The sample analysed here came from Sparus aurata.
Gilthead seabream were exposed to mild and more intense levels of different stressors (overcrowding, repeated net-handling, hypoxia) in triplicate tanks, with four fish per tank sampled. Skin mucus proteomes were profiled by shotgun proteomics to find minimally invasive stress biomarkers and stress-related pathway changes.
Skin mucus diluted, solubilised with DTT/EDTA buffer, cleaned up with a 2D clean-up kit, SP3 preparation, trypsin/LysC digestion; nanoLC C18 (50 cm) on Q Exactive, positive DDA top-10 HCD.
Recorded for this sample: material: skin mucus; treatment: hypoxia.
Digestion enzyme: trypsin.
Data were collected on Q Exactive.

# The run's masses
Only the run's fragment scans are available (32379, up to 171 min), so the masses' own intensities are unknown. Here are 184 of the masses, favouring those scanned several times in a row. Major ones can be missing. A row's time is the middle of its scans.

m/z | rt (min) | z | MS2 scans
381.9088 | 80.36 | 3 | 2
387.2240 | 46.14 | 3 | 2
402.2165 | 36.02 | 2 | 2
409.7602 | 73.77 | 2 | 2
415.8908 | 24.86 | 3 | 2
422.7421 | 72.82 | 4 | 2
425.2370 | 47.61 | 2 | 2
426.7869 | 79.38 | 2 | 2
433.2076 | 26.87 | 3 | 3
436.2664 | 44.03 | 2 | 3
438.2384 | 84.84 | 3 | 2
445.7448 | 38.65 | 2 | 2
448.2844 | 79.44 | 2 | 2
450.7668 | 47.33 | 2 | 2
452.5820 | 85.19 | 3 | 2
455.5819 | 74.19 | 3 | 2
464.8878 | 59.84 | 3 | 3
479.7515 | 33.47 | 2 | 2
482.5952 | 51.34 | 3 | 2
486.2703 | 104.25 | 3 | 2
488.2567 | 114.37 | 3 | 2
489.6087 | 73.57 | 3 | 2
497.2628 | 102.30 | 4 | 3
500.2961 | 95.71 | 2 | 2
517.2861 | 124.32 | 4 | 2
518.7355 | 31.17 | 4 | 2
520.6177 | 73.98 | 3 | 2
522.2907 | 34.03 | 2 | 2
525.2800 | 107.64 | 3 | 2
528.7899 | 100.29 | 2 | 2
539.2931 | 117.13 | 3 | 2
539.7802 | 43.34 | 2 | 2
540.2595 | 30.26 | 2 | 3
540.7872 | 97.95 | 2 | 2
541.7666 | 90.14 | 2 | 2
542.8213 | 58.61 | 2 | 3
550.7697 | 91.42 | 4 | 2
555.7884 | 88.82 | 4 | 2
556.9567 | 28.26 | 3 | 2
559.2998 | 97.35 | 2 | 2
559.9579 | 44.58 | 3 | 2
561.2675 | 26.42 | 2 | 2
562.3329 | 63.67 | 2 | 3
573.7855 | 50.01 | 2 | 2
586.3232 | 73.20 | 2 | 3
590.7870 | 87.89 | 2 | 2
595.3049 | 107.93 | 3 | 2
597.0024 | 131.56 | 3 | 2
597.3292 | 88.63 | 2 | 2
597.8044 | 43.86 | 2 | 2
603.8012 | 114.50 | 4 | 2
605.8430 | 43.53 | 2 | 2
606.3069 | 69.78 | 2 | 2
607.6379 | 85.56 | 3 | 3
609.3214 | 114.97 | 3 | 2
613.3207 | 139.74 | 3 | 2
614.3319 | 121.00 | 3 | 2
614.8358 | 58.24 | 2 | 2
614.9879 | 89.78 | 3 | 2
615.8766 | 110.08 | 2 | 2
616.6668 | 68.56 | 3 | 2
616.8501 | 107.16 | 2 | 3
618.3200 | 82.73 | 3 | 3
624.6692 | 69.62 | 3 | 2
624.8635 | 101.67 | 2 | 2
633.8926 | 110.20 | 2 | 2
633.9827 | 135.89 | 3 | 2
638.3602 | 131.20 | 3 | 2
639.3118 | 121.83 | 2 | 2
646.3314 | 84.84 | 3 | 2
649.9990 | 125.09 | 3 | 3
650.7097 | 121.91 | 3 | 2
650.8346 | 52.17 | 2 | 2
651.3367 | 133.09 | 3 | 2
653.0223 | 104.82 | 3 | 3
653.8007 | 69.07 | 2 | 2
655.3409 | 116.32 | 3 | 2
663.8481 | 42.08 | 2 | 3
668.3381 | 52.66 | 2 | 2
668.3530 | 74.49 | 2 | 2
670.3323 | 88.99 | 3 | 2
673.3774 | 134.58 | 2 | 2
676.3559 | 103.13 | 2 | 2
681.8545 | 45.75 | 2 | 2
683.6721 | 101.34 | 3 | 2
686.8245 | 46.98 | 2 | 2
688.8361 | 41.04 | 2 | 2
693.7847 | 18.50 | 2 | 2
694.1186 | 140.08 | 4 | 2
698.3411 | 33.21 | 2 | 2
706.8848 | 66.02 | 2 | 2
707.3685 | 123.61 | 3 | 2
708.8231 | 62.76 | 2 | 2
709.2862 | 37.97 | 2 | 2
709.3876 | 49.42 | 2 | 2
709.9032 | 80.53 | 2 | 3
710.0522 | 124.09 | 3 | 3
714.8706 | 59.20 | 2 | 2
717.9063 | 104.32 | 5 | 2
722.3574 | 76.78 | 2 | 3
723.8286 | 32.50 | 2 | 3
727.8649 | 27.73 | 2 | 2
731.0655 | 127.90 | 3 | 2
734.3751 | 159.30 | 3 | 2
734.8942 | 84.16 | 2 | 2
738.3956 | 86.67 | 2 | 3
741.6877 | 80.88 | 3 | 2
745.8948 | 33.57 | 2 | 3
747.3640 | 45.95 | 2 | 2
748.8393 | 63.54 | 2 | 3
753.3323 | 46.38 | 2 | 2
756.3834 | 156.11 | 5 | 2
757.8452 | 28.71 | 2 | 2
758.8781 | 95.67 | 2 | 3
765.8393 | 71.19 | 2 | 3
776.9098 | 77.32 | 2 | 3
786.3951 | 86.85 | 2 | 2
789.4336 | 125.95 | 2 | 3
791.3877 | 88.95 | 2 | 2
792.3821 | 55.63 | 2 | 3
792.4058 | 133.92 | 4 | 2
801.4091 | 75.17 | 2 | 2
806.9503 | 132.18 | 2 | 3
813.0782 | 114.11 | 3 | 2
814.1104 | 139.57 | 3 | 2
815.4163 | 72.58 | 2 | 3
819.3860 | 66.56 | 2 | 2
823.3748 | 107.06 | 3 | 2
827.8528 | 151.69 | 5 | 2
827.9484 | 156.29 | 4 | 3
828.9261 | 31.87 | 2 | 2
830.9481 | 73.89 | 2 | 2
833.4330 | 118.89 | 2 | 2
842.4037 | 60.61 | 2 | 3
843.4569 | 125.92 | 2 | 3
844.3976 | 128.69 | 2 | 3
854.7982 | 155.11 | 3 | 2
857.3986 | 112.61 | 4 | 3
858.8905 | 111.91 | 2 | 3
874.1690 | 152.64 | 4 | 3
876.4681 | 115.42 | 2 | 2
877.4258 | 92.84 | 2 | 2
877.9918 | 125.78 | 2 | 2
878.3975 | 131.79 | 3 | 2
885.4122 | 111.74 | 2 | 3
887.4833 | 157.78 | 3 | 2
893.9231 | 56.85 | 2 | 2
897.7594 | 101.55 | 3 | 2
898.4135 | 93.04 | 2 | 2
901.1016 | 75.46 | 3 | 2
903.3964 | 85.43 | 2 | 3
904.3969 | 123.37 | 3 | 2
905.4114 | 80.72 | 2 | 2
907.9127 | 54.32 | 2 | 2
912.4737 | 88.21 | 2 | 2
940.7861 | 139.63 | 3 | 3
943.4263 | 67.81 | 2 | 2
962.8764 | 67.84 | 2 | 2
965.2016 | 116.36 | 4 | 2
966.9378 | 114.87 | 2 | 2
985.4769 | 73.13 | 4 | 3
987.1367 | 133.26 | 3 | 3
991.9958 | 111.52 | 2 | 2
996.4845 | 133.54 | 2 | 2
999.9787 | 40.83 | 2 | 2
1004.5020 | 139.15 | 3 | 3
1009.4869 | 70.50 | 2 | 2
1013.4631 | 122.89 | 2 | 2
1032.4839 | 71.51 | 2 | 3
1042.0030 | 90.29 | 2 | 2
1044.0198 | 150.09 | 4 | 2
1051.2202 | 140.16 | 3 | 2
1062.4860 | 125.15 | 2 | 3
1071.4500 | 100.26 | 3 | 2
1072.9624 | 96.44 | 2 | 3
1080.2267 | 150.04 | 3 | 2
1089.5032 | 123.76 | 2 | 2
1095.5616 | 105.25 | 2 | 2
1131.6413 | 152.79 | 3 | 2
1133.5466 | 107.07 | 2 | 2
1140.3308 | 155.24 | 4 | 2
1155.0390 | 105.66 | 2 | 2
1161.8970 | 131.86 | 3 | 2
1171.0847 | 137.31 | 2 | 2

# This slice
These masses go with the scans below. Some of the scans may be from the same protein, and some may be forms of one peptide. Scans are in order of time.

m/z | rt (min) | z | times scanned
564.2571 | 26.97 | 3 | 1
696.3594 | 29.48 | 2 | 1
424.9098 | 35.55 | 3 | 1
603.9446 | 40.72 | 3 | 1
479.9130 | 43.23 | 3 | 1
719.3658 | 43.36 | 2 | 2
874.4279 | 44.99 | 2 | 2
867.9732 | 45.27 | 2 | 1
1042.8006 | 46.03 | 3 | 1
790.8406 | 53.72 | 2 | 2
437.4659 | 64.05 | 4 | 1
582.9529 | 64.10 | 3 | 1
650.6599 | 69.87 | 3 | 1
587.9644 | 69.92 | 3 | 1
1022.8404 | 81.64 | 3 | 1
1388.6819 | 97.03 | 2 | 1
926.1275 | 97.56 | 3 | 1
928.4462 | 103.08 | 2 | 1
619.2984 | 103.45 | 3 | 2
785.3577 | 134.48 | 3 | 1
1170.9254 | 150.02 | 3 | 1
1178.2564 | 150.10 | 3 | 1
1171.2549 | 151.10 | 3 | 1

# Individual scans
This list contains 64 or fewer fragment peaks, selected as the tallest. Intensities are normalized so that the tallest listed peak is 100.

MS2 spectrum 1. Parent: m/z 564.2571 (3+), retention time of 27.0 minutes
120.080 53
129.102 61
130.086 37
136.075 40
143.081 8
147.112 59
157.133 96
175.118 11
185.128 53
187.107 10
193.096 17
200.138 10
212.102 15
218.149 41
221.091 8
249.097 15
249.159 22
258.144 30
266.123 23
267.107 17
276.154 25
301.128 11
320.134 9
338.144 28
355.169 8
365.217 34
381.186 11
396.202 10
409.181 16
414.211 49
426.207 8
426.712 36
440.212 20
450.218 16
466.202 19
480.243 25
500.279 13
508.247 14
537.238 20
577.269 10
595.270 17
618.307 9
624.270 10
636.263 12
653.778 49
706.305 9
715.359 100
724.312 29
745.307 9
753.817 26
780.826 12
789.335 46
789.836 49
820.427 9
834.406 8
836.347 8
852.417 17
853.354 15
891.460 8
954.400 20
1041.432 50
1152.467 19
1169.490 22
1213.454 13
Identified fragments: immonium F at 120.080; y1-H2O+ at 129.102; y1-NH3+ at 130.086; int(AA) at 143.081; y1+ at 147.112; a2+ at 157.133; b2+ at 185.128; y2-H2O+ at 200.138; y2+ at 218.149; int(EH-H2O) at 249.097; int(HQ) at 266.123; int(EH) at 267.107; int(AEH-H2O) at 320.134; int(AEH) at 338.144; y3+ at 365.217; int(AAEH) at 409.181; int(AEHQ) at 466.202; y4+ at 480.243; y5+ at 595.270; y11++ at 653.778; y6-H2O+ at 706.305; y6+ at 724.312; y13-NH3++ at 745.307; y13++ at 753.817; y14-NH3++ at 780.826; y14++ at 789.335; y14++ isotope at 789.836; y7+ at 853.354; y8+ at 954.400; y9+ at 1041.432; y10-NH3+ at 1152.467; y10+ at 1169.490
ID: LAAEHQSTEEDDFAK 0.99
Source protein: Aspartate--tRNA ligase, cytoplasmic (DARS1, A0A671XKG4)

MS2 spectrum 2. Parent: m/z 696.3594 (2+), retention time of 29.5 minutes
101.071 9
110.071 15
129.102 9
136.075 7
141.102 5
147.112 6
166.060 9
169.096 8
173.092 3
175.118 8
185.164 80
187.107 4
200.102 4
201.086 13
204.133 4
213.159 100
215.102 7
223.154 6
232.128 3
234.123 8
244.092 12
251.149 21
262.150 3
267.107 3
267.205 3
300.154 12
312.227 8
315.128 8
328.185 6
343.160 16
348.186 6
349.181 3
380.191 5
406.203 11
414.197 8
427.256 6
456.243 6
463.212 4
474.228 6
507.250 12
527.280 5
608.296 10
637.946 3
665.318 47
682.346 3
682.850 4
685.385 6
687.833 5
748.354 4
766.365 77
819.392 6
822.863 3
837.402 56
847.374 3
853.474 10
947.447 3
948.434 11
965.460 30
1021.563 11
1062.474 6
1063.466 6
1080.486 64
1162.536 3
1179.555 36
Identified fragments: immonium Q at 101.071; int(AT) at 173.092; y1+ at 175.118; a2+ at 185.164; int(VD-CO) at 187.107; int(QA) at 200.102; b2+ at 213.159; int(VD) at 215.102; int(DQ) at 244.092; y2+ at 262.150; b3+ at 312.227; int(DQA) at 315.128; int(LVD) at 328.185; int(VDQ) at 343.160; y3+ at 349.181; y4+ at 406.203; int(VDQA) at 414.197; b4+ at 427.256; int(LVDQ) at 456.243; y10-H2O++ at 474.228; y5+ at 507.250; y6+ at 608.296; y7+ at 665.318; y8-H2O+ at 748.354; y8+ at 766.365; y9-H2O+ at 819.392; y9+ at 837.402; y10-H2O+ at 947.447; y10-NH3+ at 948.434; y10+ at 965.460; y11-H2O+ at 1062.474; y11-NH3+ at 1063.466; y11+ at 1080.486; y12-NH3+ at 1162.536; y12+ at 1179.555
ID: VLVDQATGTTGSSR 0.99
Source protein: ELAV-like protein (ELAVL1, A0A671V947)

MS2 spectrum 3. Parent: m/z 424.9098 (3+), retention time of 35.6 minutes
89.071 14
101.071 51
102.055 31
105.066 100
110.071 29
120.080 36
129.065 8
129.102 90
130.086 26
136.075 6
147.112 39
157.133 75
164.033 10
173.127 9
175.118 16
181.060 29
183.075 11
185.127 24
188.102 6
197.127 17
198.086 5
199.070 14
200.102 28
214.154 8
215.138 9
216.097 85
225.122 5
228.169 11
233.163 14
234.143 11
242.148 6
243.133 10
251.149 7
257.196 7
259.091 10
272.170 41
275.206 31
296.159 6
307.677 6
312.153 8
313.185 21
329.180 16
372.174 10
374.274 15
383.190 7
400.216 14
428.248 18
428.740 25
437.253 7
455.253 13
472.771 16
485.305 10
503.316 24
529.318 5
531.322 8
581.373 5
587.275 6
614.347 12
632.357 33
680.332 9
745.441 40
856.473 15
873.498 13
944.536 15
Identified fragments: immonium Q at 101.071; immonium E at 102.055; y1-H2O+ at 129.102; y1-NH3+ at 130.086; y1+ at 147.112; a2+ at 188.102; b2-H2O+ at 198.086; b2-NH3+ at 199.070; b2+ at 216.097; y2-H2O+ at 257.196; y2+ at 275.206; y5-H2O++ at 307.677; b3-NH3+ at 312.153; int(QLA) at 313.185; b3+ at 329.180; int(LEE) at 372.174; y3+ at 374.274; b4-NH3+ at 383.190; b4+ at 400.216; y7-H2O++ at 428.248; y7-NH3++ at 428.740; y7++ at 437.253; y8++ at 472.771; y4-H2O+ at 485.305; y4+ at 503.316; y9++ at 529.318; y5-H2O+ at 614.347; y5+ at 632.357; y6+ at 745.441; y7-NH3+ at 856.473; y7+ at 873.498; y8+ at 944.536
ID: SQLAQLEEVKK 0.99
Source protein: Programmed cell death 6-interacting protein (pdcd6ip, A0A671U1Q6)

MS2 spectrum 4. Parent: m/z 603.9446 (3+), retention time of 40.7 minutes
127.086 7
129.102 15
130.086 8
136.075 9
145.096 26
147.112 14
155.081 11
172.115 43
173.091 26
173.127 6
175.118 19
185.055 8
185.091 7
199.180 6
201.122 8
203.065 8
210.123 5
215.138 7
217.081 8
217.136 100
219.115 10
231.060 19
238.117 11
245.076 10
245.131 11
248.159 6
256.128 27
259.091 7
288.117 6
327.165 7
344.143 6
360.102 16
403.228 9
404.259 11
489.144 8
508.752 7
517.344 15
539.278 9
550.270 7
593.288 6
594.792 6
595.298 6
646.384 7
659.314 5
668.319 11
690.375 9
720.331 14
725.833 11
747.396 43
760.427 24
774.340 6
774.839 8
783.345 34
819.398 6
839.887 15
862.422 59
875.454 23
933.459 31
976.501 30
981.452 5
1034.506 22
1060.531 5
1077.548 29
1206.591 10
Identified fragments: y1-H2O+ at 129.102; y1-NH3+ at 130.086; y1+ at 147.112; int(DD-CO) at 203.065; int(TD) at 217.081; a2+ at 217.136; int(DD) at 231.060; int(DE) at 245.076; b2+ at 245.131; y2+ at 248.159; int(EE) at 259.091; int(LDD) at 344.143; int(DDE) at 360.102; y3+ at 404.259; int(DDEE) at 489.144; y4+ at 517.344; y9++ at 539.278; y10-H2O++ at 594.792; y10-H2O++ isotope at 595.298; y5+ at 646.384; y11-H2O++ at 659.314; y11++ at 668.319; y12++ at 725.833; y6+ at 760.427; y13-H2O++ at 774.340; y13-NH3++ at 774.839; y13++ at 783.345; y14++ at 839.887; y7+ at 875.454; y8+ at 976.501; y9-NH3+ at 1060.531; y9+ at 1077.548; y10+ at 1206.591
ID: MLDDEETTDNELRTK 0.99
Source protein: Programmed cell death 6-interacting protein (pdcd6ip, A0A671U1Q6)
Probably co-isolated: ATTADGSSILDR (2+), giving b2+ at 173.091; y1+ at 175.118; y3+ at 403.228; y6+ at 690.375; y7+ at 747.396; y8+ at 862.422; y9+ at 933.459; y10+ at 1034.506

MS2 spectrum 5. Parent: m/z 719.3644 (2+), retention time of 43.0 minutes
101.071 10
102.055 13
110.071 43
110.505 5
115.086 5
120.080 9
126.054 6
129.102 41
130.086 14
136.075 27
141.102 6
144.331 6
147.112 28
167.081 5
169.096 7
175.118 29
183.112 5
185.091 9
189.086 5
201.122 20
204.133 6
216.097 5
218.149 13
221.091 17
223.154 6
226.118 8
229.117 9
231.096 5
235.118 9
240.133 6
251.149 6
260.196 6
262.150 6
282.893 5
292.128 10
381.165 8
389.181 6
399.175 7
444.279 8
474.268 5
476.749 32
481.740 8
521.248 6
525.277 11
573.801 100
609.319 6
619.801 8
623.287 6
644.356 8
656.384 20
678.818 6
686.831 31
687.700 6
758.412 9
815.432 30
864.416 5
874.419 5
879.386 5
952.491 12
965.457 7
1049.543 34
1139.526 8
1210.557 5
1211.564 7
Identified fragments: immonium E at 102.055; immonium H at 110.071; immonium Y at 136.075; int(AP-CO) at 141.102; int(AP) at 169.096; y1+ at 175.118; b2+ at 221.091; int(GAP) at 226.118; int(PH) at 235.118; b3+ at 292.128; b4+ at 389.181; y4+ at 474.268; y10++ at 476.749; y11++ at 525.277; y12++ at 573.801; y13++ at 609.319; b6+ at 623.287; y8+ at 758.412; y9+ at 815.432; y10+ at 952.491; y11+ at 1049.543
ID: YGAPPHGGGGIGLER 0.99
Source protein: Aspartate--tRNA ligase, cytoplasmic (DARS1, A0A671XKG4)

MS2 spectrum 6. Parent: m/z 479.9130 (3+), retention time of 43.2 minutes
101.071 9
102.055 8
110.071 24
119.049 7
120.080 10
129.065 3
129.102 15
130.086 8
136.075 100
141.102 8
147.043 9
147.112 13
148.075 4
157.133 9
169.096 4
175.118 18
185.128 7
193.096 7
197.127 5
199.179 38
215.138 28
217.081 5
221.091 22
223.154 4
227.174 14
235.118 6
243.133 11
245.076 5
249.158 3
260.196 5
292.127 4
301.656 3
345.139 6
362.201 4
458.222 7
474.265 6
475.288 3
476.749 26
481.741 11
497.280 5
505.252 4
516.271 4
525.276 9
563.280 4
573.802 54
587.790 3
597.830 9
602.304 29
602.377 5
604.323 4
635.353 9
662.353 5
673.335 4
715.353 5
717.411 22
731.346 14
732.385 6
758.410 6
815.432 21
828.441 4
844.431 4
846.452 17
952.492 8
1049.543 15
Same neutral mass as scan 5, at another charge and at about the same time. The peaks in common include that scan's y4+, y8+, y9+, y10+, y10++, y11+, y11++ and y12++.
Identified fragments: int(GA-CO) at 101.071; immonium E at 102.055; immonium H at 110.071; int(GA) at 129.065; immonium Y at 136.075; int(AP-CO) at 141.102; int(AP) at 169.096; y1+ at 175.118; a2+ at 193.096; int(LE-CO) at 215.138; b2+ at 221.091; int(PH) at 235.118; int(LE) at 243.133; b3+ at 292.127; y4+ at 474.265; y10++ at 476.749; y11-H2O++ at 516.271; y11++ at 525.276; y12++ at 573.802; y8+ at 758.410; y9+ at 815.432; y10+ at 952.492; y11+ at 1049.543
ID: YGAPPHGGGGIGLER 0.99
Source protein: Aspartate--tRNA ligase, cytoplasmic (DARS1, A0A671XKG4)

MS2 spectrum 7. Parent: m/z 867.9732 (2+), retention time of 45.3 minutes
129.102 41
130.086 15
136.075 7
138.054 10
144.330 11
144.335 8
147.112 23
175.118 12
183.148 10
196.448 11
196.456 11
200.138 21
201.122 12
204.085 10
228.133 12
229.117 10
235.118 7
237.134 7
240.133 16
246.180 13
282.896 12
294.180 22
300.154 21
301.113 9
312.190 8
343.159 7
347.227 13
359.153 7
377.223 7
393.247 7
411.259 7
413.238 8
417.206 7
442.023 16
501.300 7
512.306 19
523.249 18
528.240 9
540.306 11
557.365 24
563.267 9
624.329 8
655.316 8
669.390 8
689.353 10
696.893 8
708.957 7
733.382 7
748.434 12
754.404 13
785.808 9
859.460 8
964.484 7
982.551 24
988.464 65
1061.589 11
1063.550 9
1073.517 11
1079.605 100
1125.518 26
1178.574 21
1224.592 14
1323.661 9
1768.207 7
Identified fragments: y1-H2O+ at 129.102; y1-NH3+ at 130.086; y1+ at 147.112; a2+ at 200.138; b2+ at 228.133; y2+ at 246.180; int(PIT-H2O) at 294.180; int(N(+0.98)GQ) at 301.113; int(PIT) at 312.190; b3+ at 343.159; y3+ at 347.227; int(PITV) at 411.259; b8-NH3++ at 417.206; int(PPGAAE) at 523.249; b5+ at 528.240; y11++ at 540.306; y5+ at 557.365; y14++ at 696.893; y15++ at 754.404; parent-NH3++ at 859.460; y10+ at 982.551; y11-H2O+ at 1061.589; y11+ at 1079.605; b12+ at 1178.574
ID: NLN(+0.98)GQKPPGAAEPITVK 0.98
Source protein: ELAV-like protein (ELAVL1, A0A671V947)

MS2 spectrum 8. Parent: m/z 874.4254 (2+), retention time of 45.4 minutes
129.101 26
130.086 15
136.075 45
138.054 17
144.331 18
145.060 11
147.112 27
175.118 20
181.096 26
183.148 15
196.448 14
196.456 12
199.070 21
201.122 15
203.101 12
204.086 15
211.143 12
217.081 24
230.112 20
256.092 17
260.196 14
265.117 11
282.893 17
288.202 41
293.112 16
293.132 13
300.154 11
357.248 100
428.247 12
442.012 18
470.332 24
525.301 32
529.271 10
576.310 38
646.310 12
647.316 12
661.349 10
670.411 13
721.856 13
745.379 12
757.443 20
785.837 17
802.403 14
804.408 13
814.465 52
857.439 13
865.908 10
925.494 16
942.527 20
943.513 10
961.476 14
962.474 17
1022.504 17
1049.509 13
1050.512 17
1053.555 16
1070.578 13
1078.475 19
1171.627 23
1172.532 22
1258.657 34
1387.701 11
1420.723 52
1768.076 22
Identified fragments: y1-H2O+ at 129.101; y1-NH3+ at 130.086; b2+ at 145.060; y1+ at 147.112; b3-H2O+ at 256.092; y2+ at 260.196; y3+ at 357.248; y4+ at 470.332; y6+ at 670.411; y7+ at 757.443; y8+ at 814.465; parent-NH3++ at 865.908; y9-NH3+ at 925.494; y9+ at 942.527; y10-NH3+ at 1053.555; y10+ at 1070.578; y11+ at 1171.627; y12+ at 1258.657; y13+ at 1387.701
ID: GSESESTQQGSAELPLK 0.90
Source protein: FHF complex subunit HOOK interacting protein 1A (FHIP1A, A0A671YU57)

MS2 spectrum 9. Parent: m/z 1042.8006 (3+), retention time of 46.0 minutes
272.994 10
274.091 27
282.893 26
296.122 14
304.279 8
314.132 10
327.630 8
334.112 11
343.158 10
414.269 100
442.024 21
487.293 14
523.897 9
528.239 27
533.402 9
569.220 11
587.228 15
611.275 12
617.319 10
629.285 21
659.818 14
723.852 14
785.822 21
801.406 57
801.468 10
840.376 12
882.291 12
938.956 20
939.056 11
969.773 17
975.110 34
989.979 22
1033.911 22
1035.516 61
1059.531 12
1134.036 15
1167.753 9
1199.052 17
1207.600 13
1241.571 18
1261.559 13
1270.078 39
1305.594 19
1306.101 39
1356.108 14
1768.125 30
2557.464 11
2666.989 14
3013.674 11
Identified fragments: no assignments
ID: no peptide assigned

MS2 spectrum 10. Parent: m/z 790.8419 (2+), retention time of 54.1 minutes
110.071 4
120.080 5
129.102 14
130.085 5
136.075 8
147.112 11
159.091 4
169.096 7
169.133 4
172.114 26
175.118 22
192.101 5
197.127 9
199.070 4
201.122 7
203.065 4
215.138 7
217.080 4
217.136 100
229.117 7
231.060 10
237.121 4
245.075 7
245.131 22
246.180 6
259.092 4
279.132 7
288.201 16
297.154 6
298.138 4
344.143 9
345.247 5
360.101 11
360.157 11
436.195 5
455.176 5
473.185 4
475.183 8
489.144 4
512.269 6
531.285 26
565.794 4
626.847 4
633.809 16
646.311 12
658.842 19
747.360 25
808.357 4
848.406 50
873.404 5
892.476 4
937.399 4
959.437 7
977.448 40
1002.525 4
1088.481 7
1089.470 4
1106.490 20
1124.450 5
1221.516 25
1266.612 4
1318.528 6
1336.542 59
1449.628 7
Against scan 4, the neutral mass is about 229.14 Da lighter. Shared peaks include scan 4's b2+. Shifted by that mass: scan 4's y3+ to 175.118 (y1+ here), y4+ to 288.201 (y2+ here), y6+ to 531.285 (y4+ here), y7+ to 646.311 (y5+ here), y8+ to 747.360 (y6+ here).
Identified fragments: y1+ at 175.118; int(TD-H2O) at 199.070; int(LD-CO) at 201.122; int(DD-CO) at 203.065; int(TD) at 217.080; a2+ at 217.136; int(LD) at 229.117; int(DD) at 231.060; int(DE) at 245.075; b2+ at 245.131; int(EE) at 259.092; y2+ at 288.201; int(LDD) at 344.143; int(DDE) at 360.101; b3+ at 360.157; int(LDDE) at 473.185; b4+ at 475.183; int(DDEE) at 489.144; y4+ at 531.285; y5+ at 646.311; y6+ at 747.360; y7+ at 848.406; y8-H2O+ at 959.437; y8+ at 977.448; y9-H2O+ at 1088.481; y9-NH3+ at 1089.470; y9+ at 1106.490; y10+ at 1221.516; y11-H2O+ at 1318.528; y11+ at 1336.542; y12+ at 1449.628
ID: MLDDEETTDNELR 0.99
Source protein: Programmed cell death 6-interacting protein (pdcd6ip, A0A671U1Q6)

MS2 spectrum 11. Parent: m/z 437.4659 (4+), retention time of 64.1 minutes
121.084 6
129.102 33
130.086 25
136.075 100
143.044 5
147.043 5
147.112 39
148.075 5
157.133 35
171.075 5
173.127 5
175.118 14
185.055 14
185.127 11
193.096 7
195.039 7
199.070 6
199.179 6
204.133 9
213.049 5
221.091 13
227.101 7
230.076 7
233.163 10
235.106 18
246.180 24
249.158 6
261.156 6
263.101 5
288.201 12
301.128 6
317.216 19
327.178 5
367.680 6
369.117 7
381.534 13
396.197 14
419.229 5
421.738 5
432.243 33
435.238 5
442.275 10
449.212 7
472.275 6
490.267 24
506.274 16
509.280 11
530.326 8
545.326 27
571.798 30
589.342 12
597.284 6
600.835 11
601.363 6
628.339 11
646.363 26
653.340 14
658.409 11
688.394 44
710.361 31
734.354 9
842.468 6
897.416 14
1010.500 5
Identified fragments: y1-H2O+ at 129.102; y1-NH3+ at 130.086; immonium Y at 136.075; y1+ at 147.112; b2-NH3+ at 213.049; b2+ at 230.076; y2+ at 246.180; y8+++ at 327.178; y9+++ at 381.534; y10+++ at 419.229; y7++ at 421.738; y4+ at 472.275; y8++ at 490.267; y9++ at 571.798; y10++ at 628.339; y7+ at 842.468
ID: DNDFIYHDRVPEVK 0.99
Source protein: Programmed cell death 6-interacting protein (pdcd6ip, A0A671U1Q6)

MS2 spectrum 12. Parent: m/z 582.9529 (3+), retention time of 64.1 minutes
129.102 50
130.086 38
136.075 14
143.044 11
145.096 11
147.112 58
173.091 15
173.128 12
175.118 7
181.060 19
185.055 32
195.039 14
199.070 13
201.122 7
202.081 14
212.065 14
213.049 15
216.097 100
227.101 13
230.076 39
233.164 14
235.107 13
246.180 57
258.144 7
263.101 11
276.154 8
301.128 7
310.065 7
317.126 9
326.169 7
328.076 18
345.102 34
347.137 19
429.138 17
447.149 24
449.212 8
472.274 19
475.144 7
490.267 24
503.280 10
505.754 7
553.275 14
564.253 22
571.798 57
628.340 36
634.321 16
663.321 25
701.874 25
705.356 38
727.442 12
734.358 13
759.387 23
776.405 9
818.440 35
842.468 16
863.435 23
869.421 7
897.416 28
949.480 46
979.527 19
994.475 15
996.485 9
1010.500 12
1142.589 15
Same neutral mass as scan 11, at another charge and at about the same time. The peaks in common include scan 11's b2+, y1+, y2+, y4+, y7+, y8++, y9++ and y10++.
Identified fragments: y1-H2O+ at 129.102; y1-NH3+ at 130.086; immonium Y at 136.075; y1+ at 147.112; a2+ at 202.081; b2-H2O+ at 212.065; b2-NH3+ at 213.049; int(PE) at 227.101; b2+ at 230.076; int(DF-CO) at 235.107; y2+ at 246.180; int(DF) at 263.101; int(YH) at 301.128; int(VPE) at 326.169; b3-NH3+ at 328.076; b3+ at 345.102; y4+ at 472.274; b4-NH3+ at 475.144; y8++ at 490.267; y9++ at 571.798; y10++ at 628.340; y11++ at 701.874; y6+ at 727.442; y12++ at 759.387; y7+ at 842.468; y8+ at 979.527; y9+ at 1142.589
ID: DNDFIYHDRVPEVK 0.99
Source protein: Programmed cell death 6-interacting protein (pdcd6ip, A0A671U1Q6)

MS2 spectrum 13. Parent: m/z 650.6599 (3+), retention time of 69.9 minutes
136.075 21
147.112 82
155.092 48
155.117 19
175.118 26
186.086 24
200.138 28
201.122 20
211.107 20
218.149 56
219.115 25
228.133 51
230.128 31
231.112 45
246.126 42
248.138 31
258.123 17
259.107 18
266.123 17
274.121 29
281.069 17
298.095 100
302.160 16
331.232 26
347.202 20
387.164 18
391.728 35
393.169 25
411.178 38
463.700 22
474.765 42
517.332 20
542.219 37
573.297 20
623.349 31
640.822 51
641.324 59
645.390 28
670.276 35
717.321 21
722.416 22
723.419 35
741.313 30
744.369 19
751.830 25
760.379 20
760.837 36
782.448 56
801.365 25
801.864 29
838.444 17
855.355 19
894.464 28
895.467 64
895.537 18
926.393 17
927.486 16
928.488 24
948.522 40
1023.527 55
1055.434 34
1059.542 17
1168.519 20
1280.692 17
Identified fragments: y1+ at 147.112; int(AN) at 186.086; y2-H2O+ at 200.138; y2-NH3+ at 201.122; y2+ at 218.149; int(C(+57.02)I-CO) at 246.126; int(HQ) at 266.123; int(C(+57.02)I) at 274.121; b2+ at 298.095; y3+ at 331.232; y7++ at 391.728; b3-H2O+ at 393.169; b3+ at 411.178; b8++ at 463.700; y5+ at 517.332; b4+ at 542.219; y6+ at 645.390; b5+ at 670.276; b12++ at 717.321; b6+ at 741.313; b13-H2O++ at 751.830; b13++ at 760.837; y7+ at 782.448; b14-H2O++ at 801.365; b14-NH3++ at 801.864; b7+ at 855.355; y8+ at 895.537; b8+ at 926.393; b9+ at 1055.434; b10+ at 1168.519; y12+ at 1280.692
ID: HC(+57.02)IMQANAELHQSVLAK 0.99
Source protein: Programmed cell death 6-interacting protein (pdcd6ip, A0A671U1Q6)

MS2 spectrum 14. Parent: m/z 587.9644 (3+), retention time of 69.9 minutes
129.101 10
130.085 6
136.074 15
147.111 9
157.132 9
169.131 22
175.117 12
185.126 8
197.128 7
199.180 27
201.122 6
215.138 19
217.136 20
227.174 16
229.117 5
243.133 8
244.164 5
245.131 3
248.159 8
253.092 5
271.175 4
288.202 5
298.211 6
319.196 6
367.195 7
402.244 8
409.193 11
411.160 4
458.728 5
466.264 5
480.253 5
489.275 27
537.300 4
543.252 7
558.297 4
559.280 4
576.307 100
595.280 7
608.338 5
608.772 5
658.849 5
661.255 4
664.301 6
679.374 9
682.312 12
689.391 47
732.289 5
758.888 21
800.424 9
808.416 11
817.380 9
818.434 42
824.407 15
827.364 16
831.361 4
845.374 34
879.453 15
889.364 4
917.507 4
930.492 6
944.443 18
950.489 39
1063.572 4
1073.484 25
Identified fragments: immonium Y at 136.074; a2+ at 157.132; y1+ at 175.117; b2+ at 185.126; int(IS) at 201.122; int(EI-CO) at 215.138; int(VE) at 229.117; int(EI) at 243.133; a3+ at 244.164; int(HD) at 253.092; y2-NH3+ at 271.175; y2+ at 288.202; y3+ at 402.244; int(SAHD) at 411.160; b5+ at 480.253; y4+ at 489.275; y5-H2O+ at 558.297; y5-NH3+ at 559.280; y5+ at 576.307; b6+ at 595.280; b7-H2O+ at 664.301; b7+ at 682.312; y6+ at 689.391; y7-H2O+ at 800.424; a8+ at 817.380; y7+ at 818.434; b8-H2O+ at 827.364; b8+ at 845.374; y8+ at 917.507; b9+ at 944.443; b10+ at 1073.484
ID: LASAHDSYVEISSNLR 0.99
Source protein: Programmed cell death 6-interacting protein (pdcd6ip, A0A671U1Q6)

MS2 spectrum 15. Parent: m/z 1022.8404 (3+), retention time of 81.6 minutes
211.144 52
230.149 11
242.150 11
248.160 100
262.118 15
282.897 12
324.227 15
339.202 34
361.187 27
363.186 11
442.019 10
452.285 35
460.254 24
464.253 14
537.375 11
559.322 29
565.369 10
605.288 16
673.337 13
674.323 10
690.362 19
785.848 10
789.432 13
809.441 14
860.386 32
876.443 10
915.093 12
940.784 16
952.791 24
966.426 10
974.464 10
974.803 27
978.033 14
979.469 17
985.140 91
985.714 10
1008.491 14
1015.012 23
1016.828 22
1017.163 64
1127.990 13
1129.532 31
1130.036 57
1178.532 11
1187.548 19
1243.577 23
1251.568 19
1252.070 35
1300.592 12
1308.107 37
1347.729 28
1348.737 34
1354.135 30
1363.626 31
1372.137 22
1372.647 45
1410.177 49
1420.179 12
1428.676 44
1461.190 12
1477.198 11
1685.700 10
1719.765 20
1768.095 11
Identified fragments: b2+ at 211.144; y2-H2O+ at 230.149; int(LQ) at 242.150; y2+ at 248.160; b3+ at 324.227; int(PLQ) at 339.202; y3+ at 363.186; b4+ at 452.285; a5+ at 537.375; b10-H2O++ at 559.322; b5+ at 565.369; y5+ at 605.288; y12++ at 674.323; b7+ at 809.441; y16++ at 860.386; y8+ at 876.443; y25+++ at 915.093; y26+++ at 952.791; y18++ at 966.426; y27+++ at 985.140; parent-H2O+++ at 1016.828; parent-NH3+++ at 1017.163; y21++ at 1129.532; y21++ isotope at 1130.036; y22-NH3++ at 1178.532; y23++ at 1251.568; y23++ isotope at 1252.070; y24++ at 1308.107; b12+ at 1347.729; b12+ isotope at 1348.737; y25-NH3++ at 1363.626; y25++ at 1372.137; y25++ isotope at 1372.647; b26++ at 1410.177; y26++ at 1428.676; y27++ at 1477.198; y16+ at 1719.765
ID: LPLQLEDAVRPDGEGEEEGRATVNQDTK 0.90
Source protein: Aspartate--tRNA ligase, cytoplasmic (DARS1, A0A671XKG4)

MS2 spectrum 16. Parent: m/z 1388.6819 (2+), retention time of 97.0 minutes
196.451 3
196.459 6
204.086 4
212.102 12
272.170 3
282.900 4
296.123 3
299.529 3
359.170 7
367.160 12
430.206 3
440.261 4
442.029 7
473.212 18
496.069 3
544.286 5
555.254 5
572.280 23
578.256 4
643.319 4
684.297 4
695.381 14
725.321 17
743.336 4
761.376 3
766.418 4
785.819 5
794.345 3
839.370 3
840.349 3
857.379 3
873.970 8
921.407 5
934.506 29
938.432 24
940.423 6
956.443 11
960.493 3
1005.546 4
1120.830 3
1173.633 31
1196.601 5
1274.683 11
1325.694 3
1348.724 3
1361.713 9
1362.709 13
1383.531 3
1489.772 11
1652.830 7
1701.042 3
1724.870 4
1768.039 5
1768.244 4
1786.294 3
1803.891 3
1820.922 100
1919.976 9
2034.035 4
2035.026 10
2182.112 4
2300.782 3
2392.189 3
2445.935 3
Identified fragments: int(PN) at 212.102; y2+ at 272.170; b3-H2O+ at 296.123; int(PNF) at 359.170; b4-H2O+ at 367.160; int(APNF) at 430.206; y4+ at 440.261; int(PNFN) at 473.212; int(PNFNV) at 572.280; b6-H2O+ at 578.256; y7+ at 695.381; b7-H2O+ at 725.321; b7+ at 743.336; y8+ at 766.418; b8-H2O+ at 839.370; b8-NH3+ at 840.349; b8+ at 857.379; y10+ at 934.506; b9-H2O+ at 938.432; b9+ at 956.443; y20++ at 960.493; y11+ at 1005.546; y13+ at 1173.633; y24++ at 1196.601; y14+ at 1274.683; y15+ at 1361.713; y15+ isotope at 1362.709; y16+ at 1489.772; y17+ at 1652.830; y19-NH3+ at 1803.891; y19+ at 1820.922; y20+ at 1919.976; y21+ at 2034.035; y24+ at 2392.189
ID: EPSAPNFNVPAYQSTPAAPAAGPTPAPR 0.99
Source protein: Programmed cell death 6-interacting protein (pdcd6ip, A0A671U1Q6)

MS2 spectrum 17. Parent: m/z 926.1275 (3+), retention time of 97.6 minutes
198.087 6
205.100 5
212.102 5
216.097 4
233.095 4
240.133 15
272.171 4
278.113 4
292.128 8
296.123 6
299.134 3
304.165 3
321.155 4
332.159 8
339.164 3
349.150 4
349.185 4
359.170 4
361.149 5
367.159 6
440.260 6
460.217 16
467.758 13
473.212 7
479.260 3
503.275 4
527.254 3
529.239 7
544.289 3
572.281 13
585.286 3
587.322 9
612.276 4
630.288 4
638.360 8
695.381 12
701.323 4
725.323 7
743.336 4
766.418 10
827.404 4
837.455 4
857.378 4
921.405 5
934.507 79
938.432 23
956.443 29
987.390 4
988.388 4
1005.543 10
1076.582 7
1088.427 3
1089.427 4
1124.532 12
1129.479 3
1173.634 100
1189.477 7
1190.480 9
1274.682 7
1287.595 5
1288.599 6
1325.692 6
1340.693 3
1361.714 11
Same neutral mass as scan 16, in a different charge state. Recurring here: that scan's y4+, y7+, y8+, y10+, y11+, y13+, y14+ and y15+.
Identified fragments: int(QS-H2O) at 198.087; int(PN) at 212.102; int(QS) at 216.097; int(PAA) at 240.133; y2+ at 272.171; int(YQ) at 292.128; b3-H2O+ at 296.123; int(PAY) at 332.159; int(PNF) at 359.170; b4-H2O+ at 367.159; y4+ at 440.260; int(PAYQ) at 460.217; y10++ at 467.758; int(PNFN) at 473.212; int(PAAPAA) at 479.260; y11++ at 503.275; int(PNFNV) at 572.281; y13++ at 587.322; y6+ at 638.360; y7+ at 695.381; b7-H2O+ at 725.323; b7+ at 743.336; y8+ at 766.418; y9+ at 837.455; b8+ at 857.378; y10+ at 934.507; b9-H2O+ at 938.432; b9+ at 956.443; y11+ at 1005.543; y12+ at 1076.582; b11+ at 1124.532; y13+ at 1173.634; y14+ at 1274.682; b12+ at 1287.595; b12+ isotope at 1288.599; y15+ at 1361.714
ID: EPSAPNFNVPAYQSTPAAPAAGPTPAPR 0.99
Source protein: Programmed cell death 6-interacting protein (pdcd6ip, A0A671U1Q6)

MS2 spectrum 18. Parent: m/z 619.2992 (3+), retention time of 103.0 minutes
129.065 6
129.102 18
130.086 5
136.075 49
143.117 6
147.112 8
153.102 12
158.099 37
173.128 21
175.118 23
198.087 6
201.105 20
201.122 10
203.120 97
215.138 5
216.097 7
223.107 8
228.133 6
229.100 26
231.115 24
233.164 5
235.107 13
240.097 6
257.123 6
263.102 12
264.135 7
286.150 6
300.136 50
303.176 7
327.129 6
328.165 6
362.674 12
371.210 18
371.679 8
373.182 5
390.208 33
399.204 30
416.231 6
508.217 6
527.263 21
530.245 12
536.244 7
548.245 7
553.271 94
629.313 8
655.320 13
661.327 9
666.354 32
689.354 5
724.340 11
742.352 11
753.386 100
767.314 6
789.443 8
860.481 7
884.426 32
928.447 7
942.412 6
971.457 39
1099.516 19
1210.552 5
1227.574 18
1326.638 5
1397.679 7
Identified fragments: immonium Y at 136.075; int(SI-CO) at 173.128; y1+ at 175.118; int(QS-H2O) at 198.087; int(PM-CO) at 201.105; int(SI) at 201.122; a2+ at 203.120; int(QS) at 216.097; int(VQ) at 228.133; int(PM) at 229.100; b2+ at 231.115; int(QQ) at 257.123; y2-NH3+ at 286.150; int(PMA) at 300.136; y2+ at 303.176; b3+ at 328.165; y3-NH3+ at 373.182; y3+ at 390.208; int(VPMA) at 399.204; int(PMAVQ) at 527.263; b5+ at 530.245; y4-NH3+ at 536.244; y4+ at 553.271; b6+ at 629.313; int(PMAVQQ) at 655.320; y5+ at 666.354; y6+ at 753.386; y7+ at 884.426; parent++ at 928.447; y8+ at 971.457; y9+ at 1099.516; y10-NH3+ at 1210.552; y10+ at 1227.574; y11+ at 1326.638; y12+ at 1397.679
ID: MVPMAVQQSMSIYSQR 0.99
Source protein: Programmed cell death 6-interacting protein (pdcd6ip, A0A671U1Q6)

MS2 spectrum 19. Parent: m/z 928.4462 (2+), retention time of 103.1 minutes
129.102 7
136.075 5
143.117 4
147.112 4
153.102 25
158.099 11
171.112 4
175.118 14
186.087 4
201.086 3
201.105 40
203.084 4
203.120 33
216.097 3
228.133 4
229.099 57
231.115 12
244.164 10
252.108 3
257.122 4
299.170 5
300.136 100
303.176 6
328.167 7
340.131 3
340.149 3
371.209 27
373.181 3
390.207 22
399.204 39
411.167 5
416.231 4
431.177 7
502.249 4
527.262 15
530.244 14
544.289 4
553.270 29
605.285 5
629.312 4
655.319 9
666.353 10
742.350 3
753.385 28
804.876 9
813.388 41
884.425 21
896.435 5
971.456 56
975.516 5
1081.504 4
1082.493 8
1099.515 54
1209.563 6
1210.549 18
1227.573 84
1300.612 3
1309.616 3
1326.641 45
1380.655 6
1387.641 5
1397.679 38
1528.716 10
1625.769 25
The same neutral mass as scan 18, at another charge and at about the same time. Shared peaks include scan 18's y5+, y6+, y7+, y8+, y9+, y10+, y11+ and y12+.
Identified fragments: immonium Y at 136.075; int(AV-CO) at 143.117; int(AV) at 171.112; y1+ at 175.118; int(PM-CO) at 201.105; int(MA) at 203.084; a2+ at 203.120; int(QS) at 216.097; int(VQ) at 228.133; int(PM) at 229.099; b2+ at 231.115; int(QQ) at 257.122; int(AVQ) at 299.170; int(PMA) at 300.136; y2+ at 303.176; b3+ at 328.167; y3-NH3+ at 373.181; y3+ at 390.207; int(VPMA) at 399.204; a5+ at 502.249; int(PMAVQ) at 527.262; b5+ at 530.244; y4+ at 553.270; y10-H2O++ at 605.285; b6+ at 629.312; int(PMAVQQ) at 655.319; y5+ at 666.353; y6+ at 753.385; y14-NH3++ at 804.876; y14++ at 813.388; y7+ at 884.425; y8+ at 971.456; y9-H2O+ at 1081.504; y9-NH3+ at 1082.493; y9+ at 1099.515; y10-H2O+ at 1209.563; y10-NH3+ at 1210.549; y10+ at 1227.573; y11-NH3+ at 1309.616; y11+ at 1326.641; y12-NH3+ at 1380.655; y12+ at 1397.679; y13+ at 1528.716; y14+ at 1625.769
ID: MVPMAVQQSMSIYSQR 0.99
Source protein: Programmed cell death 6-interacting protein (pdcd6ip, A0A671U1Q6)

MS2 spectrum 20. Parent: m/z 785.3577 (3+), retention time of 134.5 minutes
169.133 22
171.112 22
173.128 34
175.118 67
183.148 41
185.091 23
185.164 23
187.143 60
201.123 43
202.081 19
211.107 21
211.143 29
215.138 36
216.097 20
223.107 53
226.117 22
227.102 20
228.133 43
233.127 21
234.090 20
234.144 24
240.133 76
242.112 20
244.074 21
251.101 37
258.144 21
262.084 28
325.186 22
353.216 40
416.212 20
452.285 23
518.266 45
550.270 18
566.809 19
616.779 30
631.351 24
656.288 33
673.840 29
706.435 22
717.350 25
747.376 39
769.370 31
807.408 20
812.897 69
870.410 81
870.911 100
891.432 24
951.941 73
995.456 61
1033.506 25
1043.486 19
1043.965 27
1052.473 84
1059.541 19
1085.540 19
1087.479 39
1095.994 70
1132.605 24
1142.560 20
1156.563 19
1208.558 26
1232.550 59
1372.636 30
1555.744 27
Identified fragments: y1+ at 175.118; int(SGA) at 216.097; a2+ at 223.107; int(LSG-H2O) at 240.133; b2+ at 251.101; int(LSG) at 258.144; y5+ at 518.266; y6+ at 631.351; y12++ at 673.840; y13++ at 747.376; y14++ at 812.897; y15++ at 870.410; y15++ isotope at 870.911; y16++ at 951.941; y17++ at 995.456; y18-NH3++ at 1043.965; y18++ at 1052.473; y10+ at 1059.541; y19-NH3++ at 1087.479; y19++ at 1095.994
ID: YSNSYDMFMRGEEILSGAQR 0.99
Source protein: Aspartate--tRNA ligase, cytoplasmic (DARS1, A0A671XKG4)

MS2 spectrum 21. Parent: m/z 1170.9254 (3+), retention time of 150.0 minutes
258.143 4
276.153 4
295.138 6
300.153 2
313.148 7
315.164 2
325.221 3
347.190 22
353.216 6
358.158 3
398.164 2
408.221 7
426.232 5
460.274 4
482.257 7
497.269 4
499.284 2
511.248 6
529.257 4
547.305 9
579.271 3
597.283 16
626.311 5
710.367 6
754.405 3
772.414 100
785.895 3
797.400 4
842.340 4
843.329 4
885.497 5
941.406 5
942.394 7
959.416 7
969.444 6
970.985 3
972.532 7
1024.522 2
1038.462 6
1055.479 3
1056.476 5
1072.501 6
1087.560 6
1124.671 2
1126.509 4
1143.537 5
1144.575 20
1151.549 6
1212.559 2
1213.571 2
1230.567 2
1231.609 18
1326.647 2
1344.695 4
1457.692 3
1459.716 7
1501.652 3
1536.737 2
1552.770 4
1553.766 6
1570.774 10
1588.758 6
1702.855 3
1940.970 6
Identified fragments: y2-H2O+ at 258.143; y2+ at 276.153; int(PQS-H2O) at 295.138; int(PQS) at 313.148; int(SLN) at 315.164; y3+ at 347.190; int(LPAA) at 353.216; int(LED) at 358.158; b4-H2O+ at 398.164; int(SIPQ) at 426.232; y4+ at 460.274; int(PAALE) at 482.257; int(PQSIA) at 497.269; b5-H2O+ at 511.248; b5+ at 529.257; y5+ at 547.305; int(PAALED) at 597.283; int(PQSIAE) at 626.311; y7-H2O+ at 754.405; y7+ at 772.414; b8-H2O+ at 842.340; b8-NH3+ at 843.329; y8+ at 885.497; b9-H2O+ at 941.406; b9-NH3+ at 942.394; b9+ at 959.416; y19++ at 970.985; y9+ at 972.532; b10-NH3+ at 1055.479; b10+ at 1072.501; y10+ at 1087.560; b11-NH3+ at 1126.509; b11+ at 1143.537; y11+ at 1144.575; b12-H2O+ at 1212.559; b12-H2O+ isotope at 1213.571; b12+ at 1230.567; y12+ at 1231.609; y13+ at 1344.695; b14+ at 1457.692; y14+ at 1459.716; b15-H2O+ at 1552.770; b15-H2O+ isotope at 1553.766; b15+ at 1570.774; y15+ at 1588.758; y19+ at 1940.970
ID: EATNLC(+57.02)NGVLASLNLPAALEDLSGDSIPQSIAEK 0.99
Source protein: Programmed cell death 6-interacting protein (pdcd6ip, A0A671U1Q6)

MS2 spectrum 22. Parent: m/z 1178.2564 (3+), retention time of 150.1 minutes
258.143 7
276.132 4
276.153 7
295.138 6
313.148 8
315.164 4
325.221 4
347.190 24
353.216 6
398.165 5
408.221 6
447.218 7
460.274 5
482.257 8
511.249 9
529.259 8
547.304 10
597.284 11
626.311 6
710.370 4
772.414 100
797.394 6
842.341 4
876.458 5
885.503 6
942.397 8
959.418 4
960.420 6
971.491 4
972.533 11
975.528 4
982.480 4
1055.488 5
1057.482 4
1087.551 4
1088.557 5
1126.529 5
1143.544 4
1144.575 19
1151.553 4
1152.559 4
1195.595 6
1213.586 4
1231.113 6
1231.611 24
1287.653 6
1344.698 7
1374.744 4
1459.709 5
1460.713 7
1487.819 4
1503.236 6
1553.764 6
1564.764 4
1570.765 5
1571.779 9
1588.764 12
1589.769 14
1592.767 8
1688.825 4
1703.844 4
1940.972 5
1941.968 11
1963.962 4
Identified fragments: no assignments
ID: unidentified

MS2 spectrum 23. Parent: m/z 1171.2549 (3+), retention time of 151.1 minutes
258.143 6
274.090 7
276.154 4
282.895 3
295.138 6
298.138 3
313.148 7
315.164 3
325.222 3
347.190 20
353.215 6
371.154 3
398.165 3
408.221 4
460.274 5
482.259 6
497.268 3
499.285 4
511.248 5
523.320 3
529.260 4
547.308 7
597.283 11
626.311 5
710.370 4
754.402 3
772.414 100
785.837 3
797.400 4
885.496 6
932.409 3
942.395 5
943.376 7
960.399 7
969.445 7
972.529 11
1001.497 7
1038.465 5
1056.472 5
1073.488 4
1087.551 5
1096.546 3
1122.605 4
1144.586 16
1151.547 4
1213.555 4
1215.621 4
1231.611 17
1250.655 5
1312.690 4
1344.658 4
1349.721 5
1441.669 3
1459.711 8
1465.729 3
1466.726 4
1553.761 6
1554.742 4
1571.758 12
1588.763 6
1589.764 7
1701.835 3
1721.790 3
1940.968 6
Relative to scan 21, the neutral mass is about 0.99 Da heavier. Recurring here: that scan's y8+, y9+, y10+, y11+, y12+, y14+, y15+ and y19+. Shifted by that mass: that scan's b9+ to 960.399, b10+ to 1073.488, b15+ to 1571.758.
Identified fragments: y2-H2O+ at 258.143; y2+ at 276.154; int(PQS-H2O) at 295.138; int(PQS) at 313.148; int(SLN) at 315.164; y3+ at 347.190; int(LPAA) at 353.215; b4-H2O+ at 398.165; y4+ at 460.274; int(PAALE) at 482.259; int(PQSIA) at 497.268; b5-H2O+ at 511.248; b5+ at 529.260; y5+ at 547.308; int(PAALED) at 597.283; int(PQSIAE) at 626.311; y7-H2O+ at 754.402; y7+ at 772.414; y8+ at 885.496; a9+ at 932.409; b9-H2O+ at 942.395; b9-NH3+ at 943.376; b9+ at 960.399; y9+ at 972.529; b10-NH3+ at 1056.472; b10+ at 1073.488; y10+ at 1087.551; y11+ at 1144.586; b12-H2O+ at 1213.555; y12+ at 1231.611; b13+ at 1344.658; b14-NH3+ at 1441.669; y14+ at 1459.711; b15-H2O+ at 1553.761; b15-NH3+ at 1554.742; b15+ at 1571.758; y15+ at 1588.763; y15+ isotope at 1589.764; y16+ at 1701.835; y19+ at 1940.968
ID: EATNLC(+57.02)N(+0.98)GVLASLNLPAALEDLSGDSIPQSIAEK 0.95
Source protein: Programmed cell death 6-interacting protein (pdcd6ip, A0A671U1Q6)

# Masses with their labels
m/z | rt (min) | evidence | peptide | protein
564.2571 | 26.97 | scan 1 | LAAEHQSTEEDDFAK | DARS1
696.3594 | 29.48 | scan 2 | VLVDQATGTTGSSR | ELAVL1
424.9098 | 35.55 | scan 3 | SQLAQLEEVKK | pdcd6ip
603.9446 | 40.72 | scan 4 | MLDDEETTDNELRTK | pdcd6ip
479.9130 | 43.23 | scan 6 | YGAPPHGGGGIGLER | DARS1
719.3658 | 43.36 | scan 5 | YGAPPHGGGGIGLER | DARS1
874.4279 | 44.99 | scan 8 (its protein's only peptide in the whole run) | GSESESTQQGSAELPLK | FHIP1A (rests on one peptide)
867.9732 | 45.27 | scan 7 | NLN(+0.98)GQKPPGAAEPITVK | ELAVL1
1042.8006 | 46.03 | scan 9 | no label | -
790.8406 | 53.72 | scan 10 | MLDDEETTDNELR | pdcd6ip
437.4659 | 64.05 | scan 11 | DNDFIYHDRVPEVK | pdcd6ip
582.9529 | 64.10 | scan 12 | DNDFIYHDRVPEVK | pdcd6ip
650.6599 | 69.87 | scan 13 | HC(+57.02)IMQANAELHQSVLAK | pdcd6ip
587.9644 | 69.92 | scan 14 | LASAHDSYVEISSNLR | pdcd6ip
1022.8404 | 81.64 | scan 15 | LPLQLEDAVRPDGEGEEEGRATVNQDTK | DARS1
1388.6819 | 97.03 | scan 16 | EPSAPNFNVPAYQSTPAAPAAGPTPAPR | pdcd6ip
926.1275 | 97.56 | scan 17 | EPSAPNFNVPAYQSTPAAPAAGPTPAPR | pdcd6ip
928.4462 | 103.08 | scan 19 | MVPMAVQQSMSIYSQR | pdcd6ip
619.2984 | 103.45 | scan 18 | MVPMAVQQSMSIYSQR | pdcd6ip
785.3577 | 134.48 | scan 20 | YSNSYDMFMRGEEILSGAQR | DARS1
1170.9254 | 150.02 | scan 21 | EATNLC(+57.02)NGVLASLNLPAALEDLSGDSIPQSIAEK | pdcd6ip
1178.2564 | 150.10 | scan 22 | no label | -
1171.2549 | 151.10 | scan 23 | EATNLC(+57.02)N(+0.98)GVLASLNLPAALEDLSGDSIPQSIAEK | pdcd6ip

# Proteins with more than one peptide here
- Scans 1, 5, 6, 15 and 20: 4 peptides of Aspartate--tRNA ligase, cytoplasmic (DARS1, A0A671XKG4). These scans cover residues 42-56, 182-209, 442-461 and 491-505 of its 531 residues.
- Scans 2 and 7: 2 peptides of ELAV-like protein (ELAVL1, A0A671V947). These scans cover residues 152-165 and 184-200 of its 344 residues.
- Scans 3, 4, 10, 11, 12, 13, 14, 16, 17, 18, 19, 21 and 23: 9 peptides of Programmed cell death 6-interacting protein (pdcd6ip, A0A671U1Q6). These scans cover residues 248-264, 313-326, 357-372, 386-419, 456-470, 553-563, 655-670 and 715-742 of its 935 residues.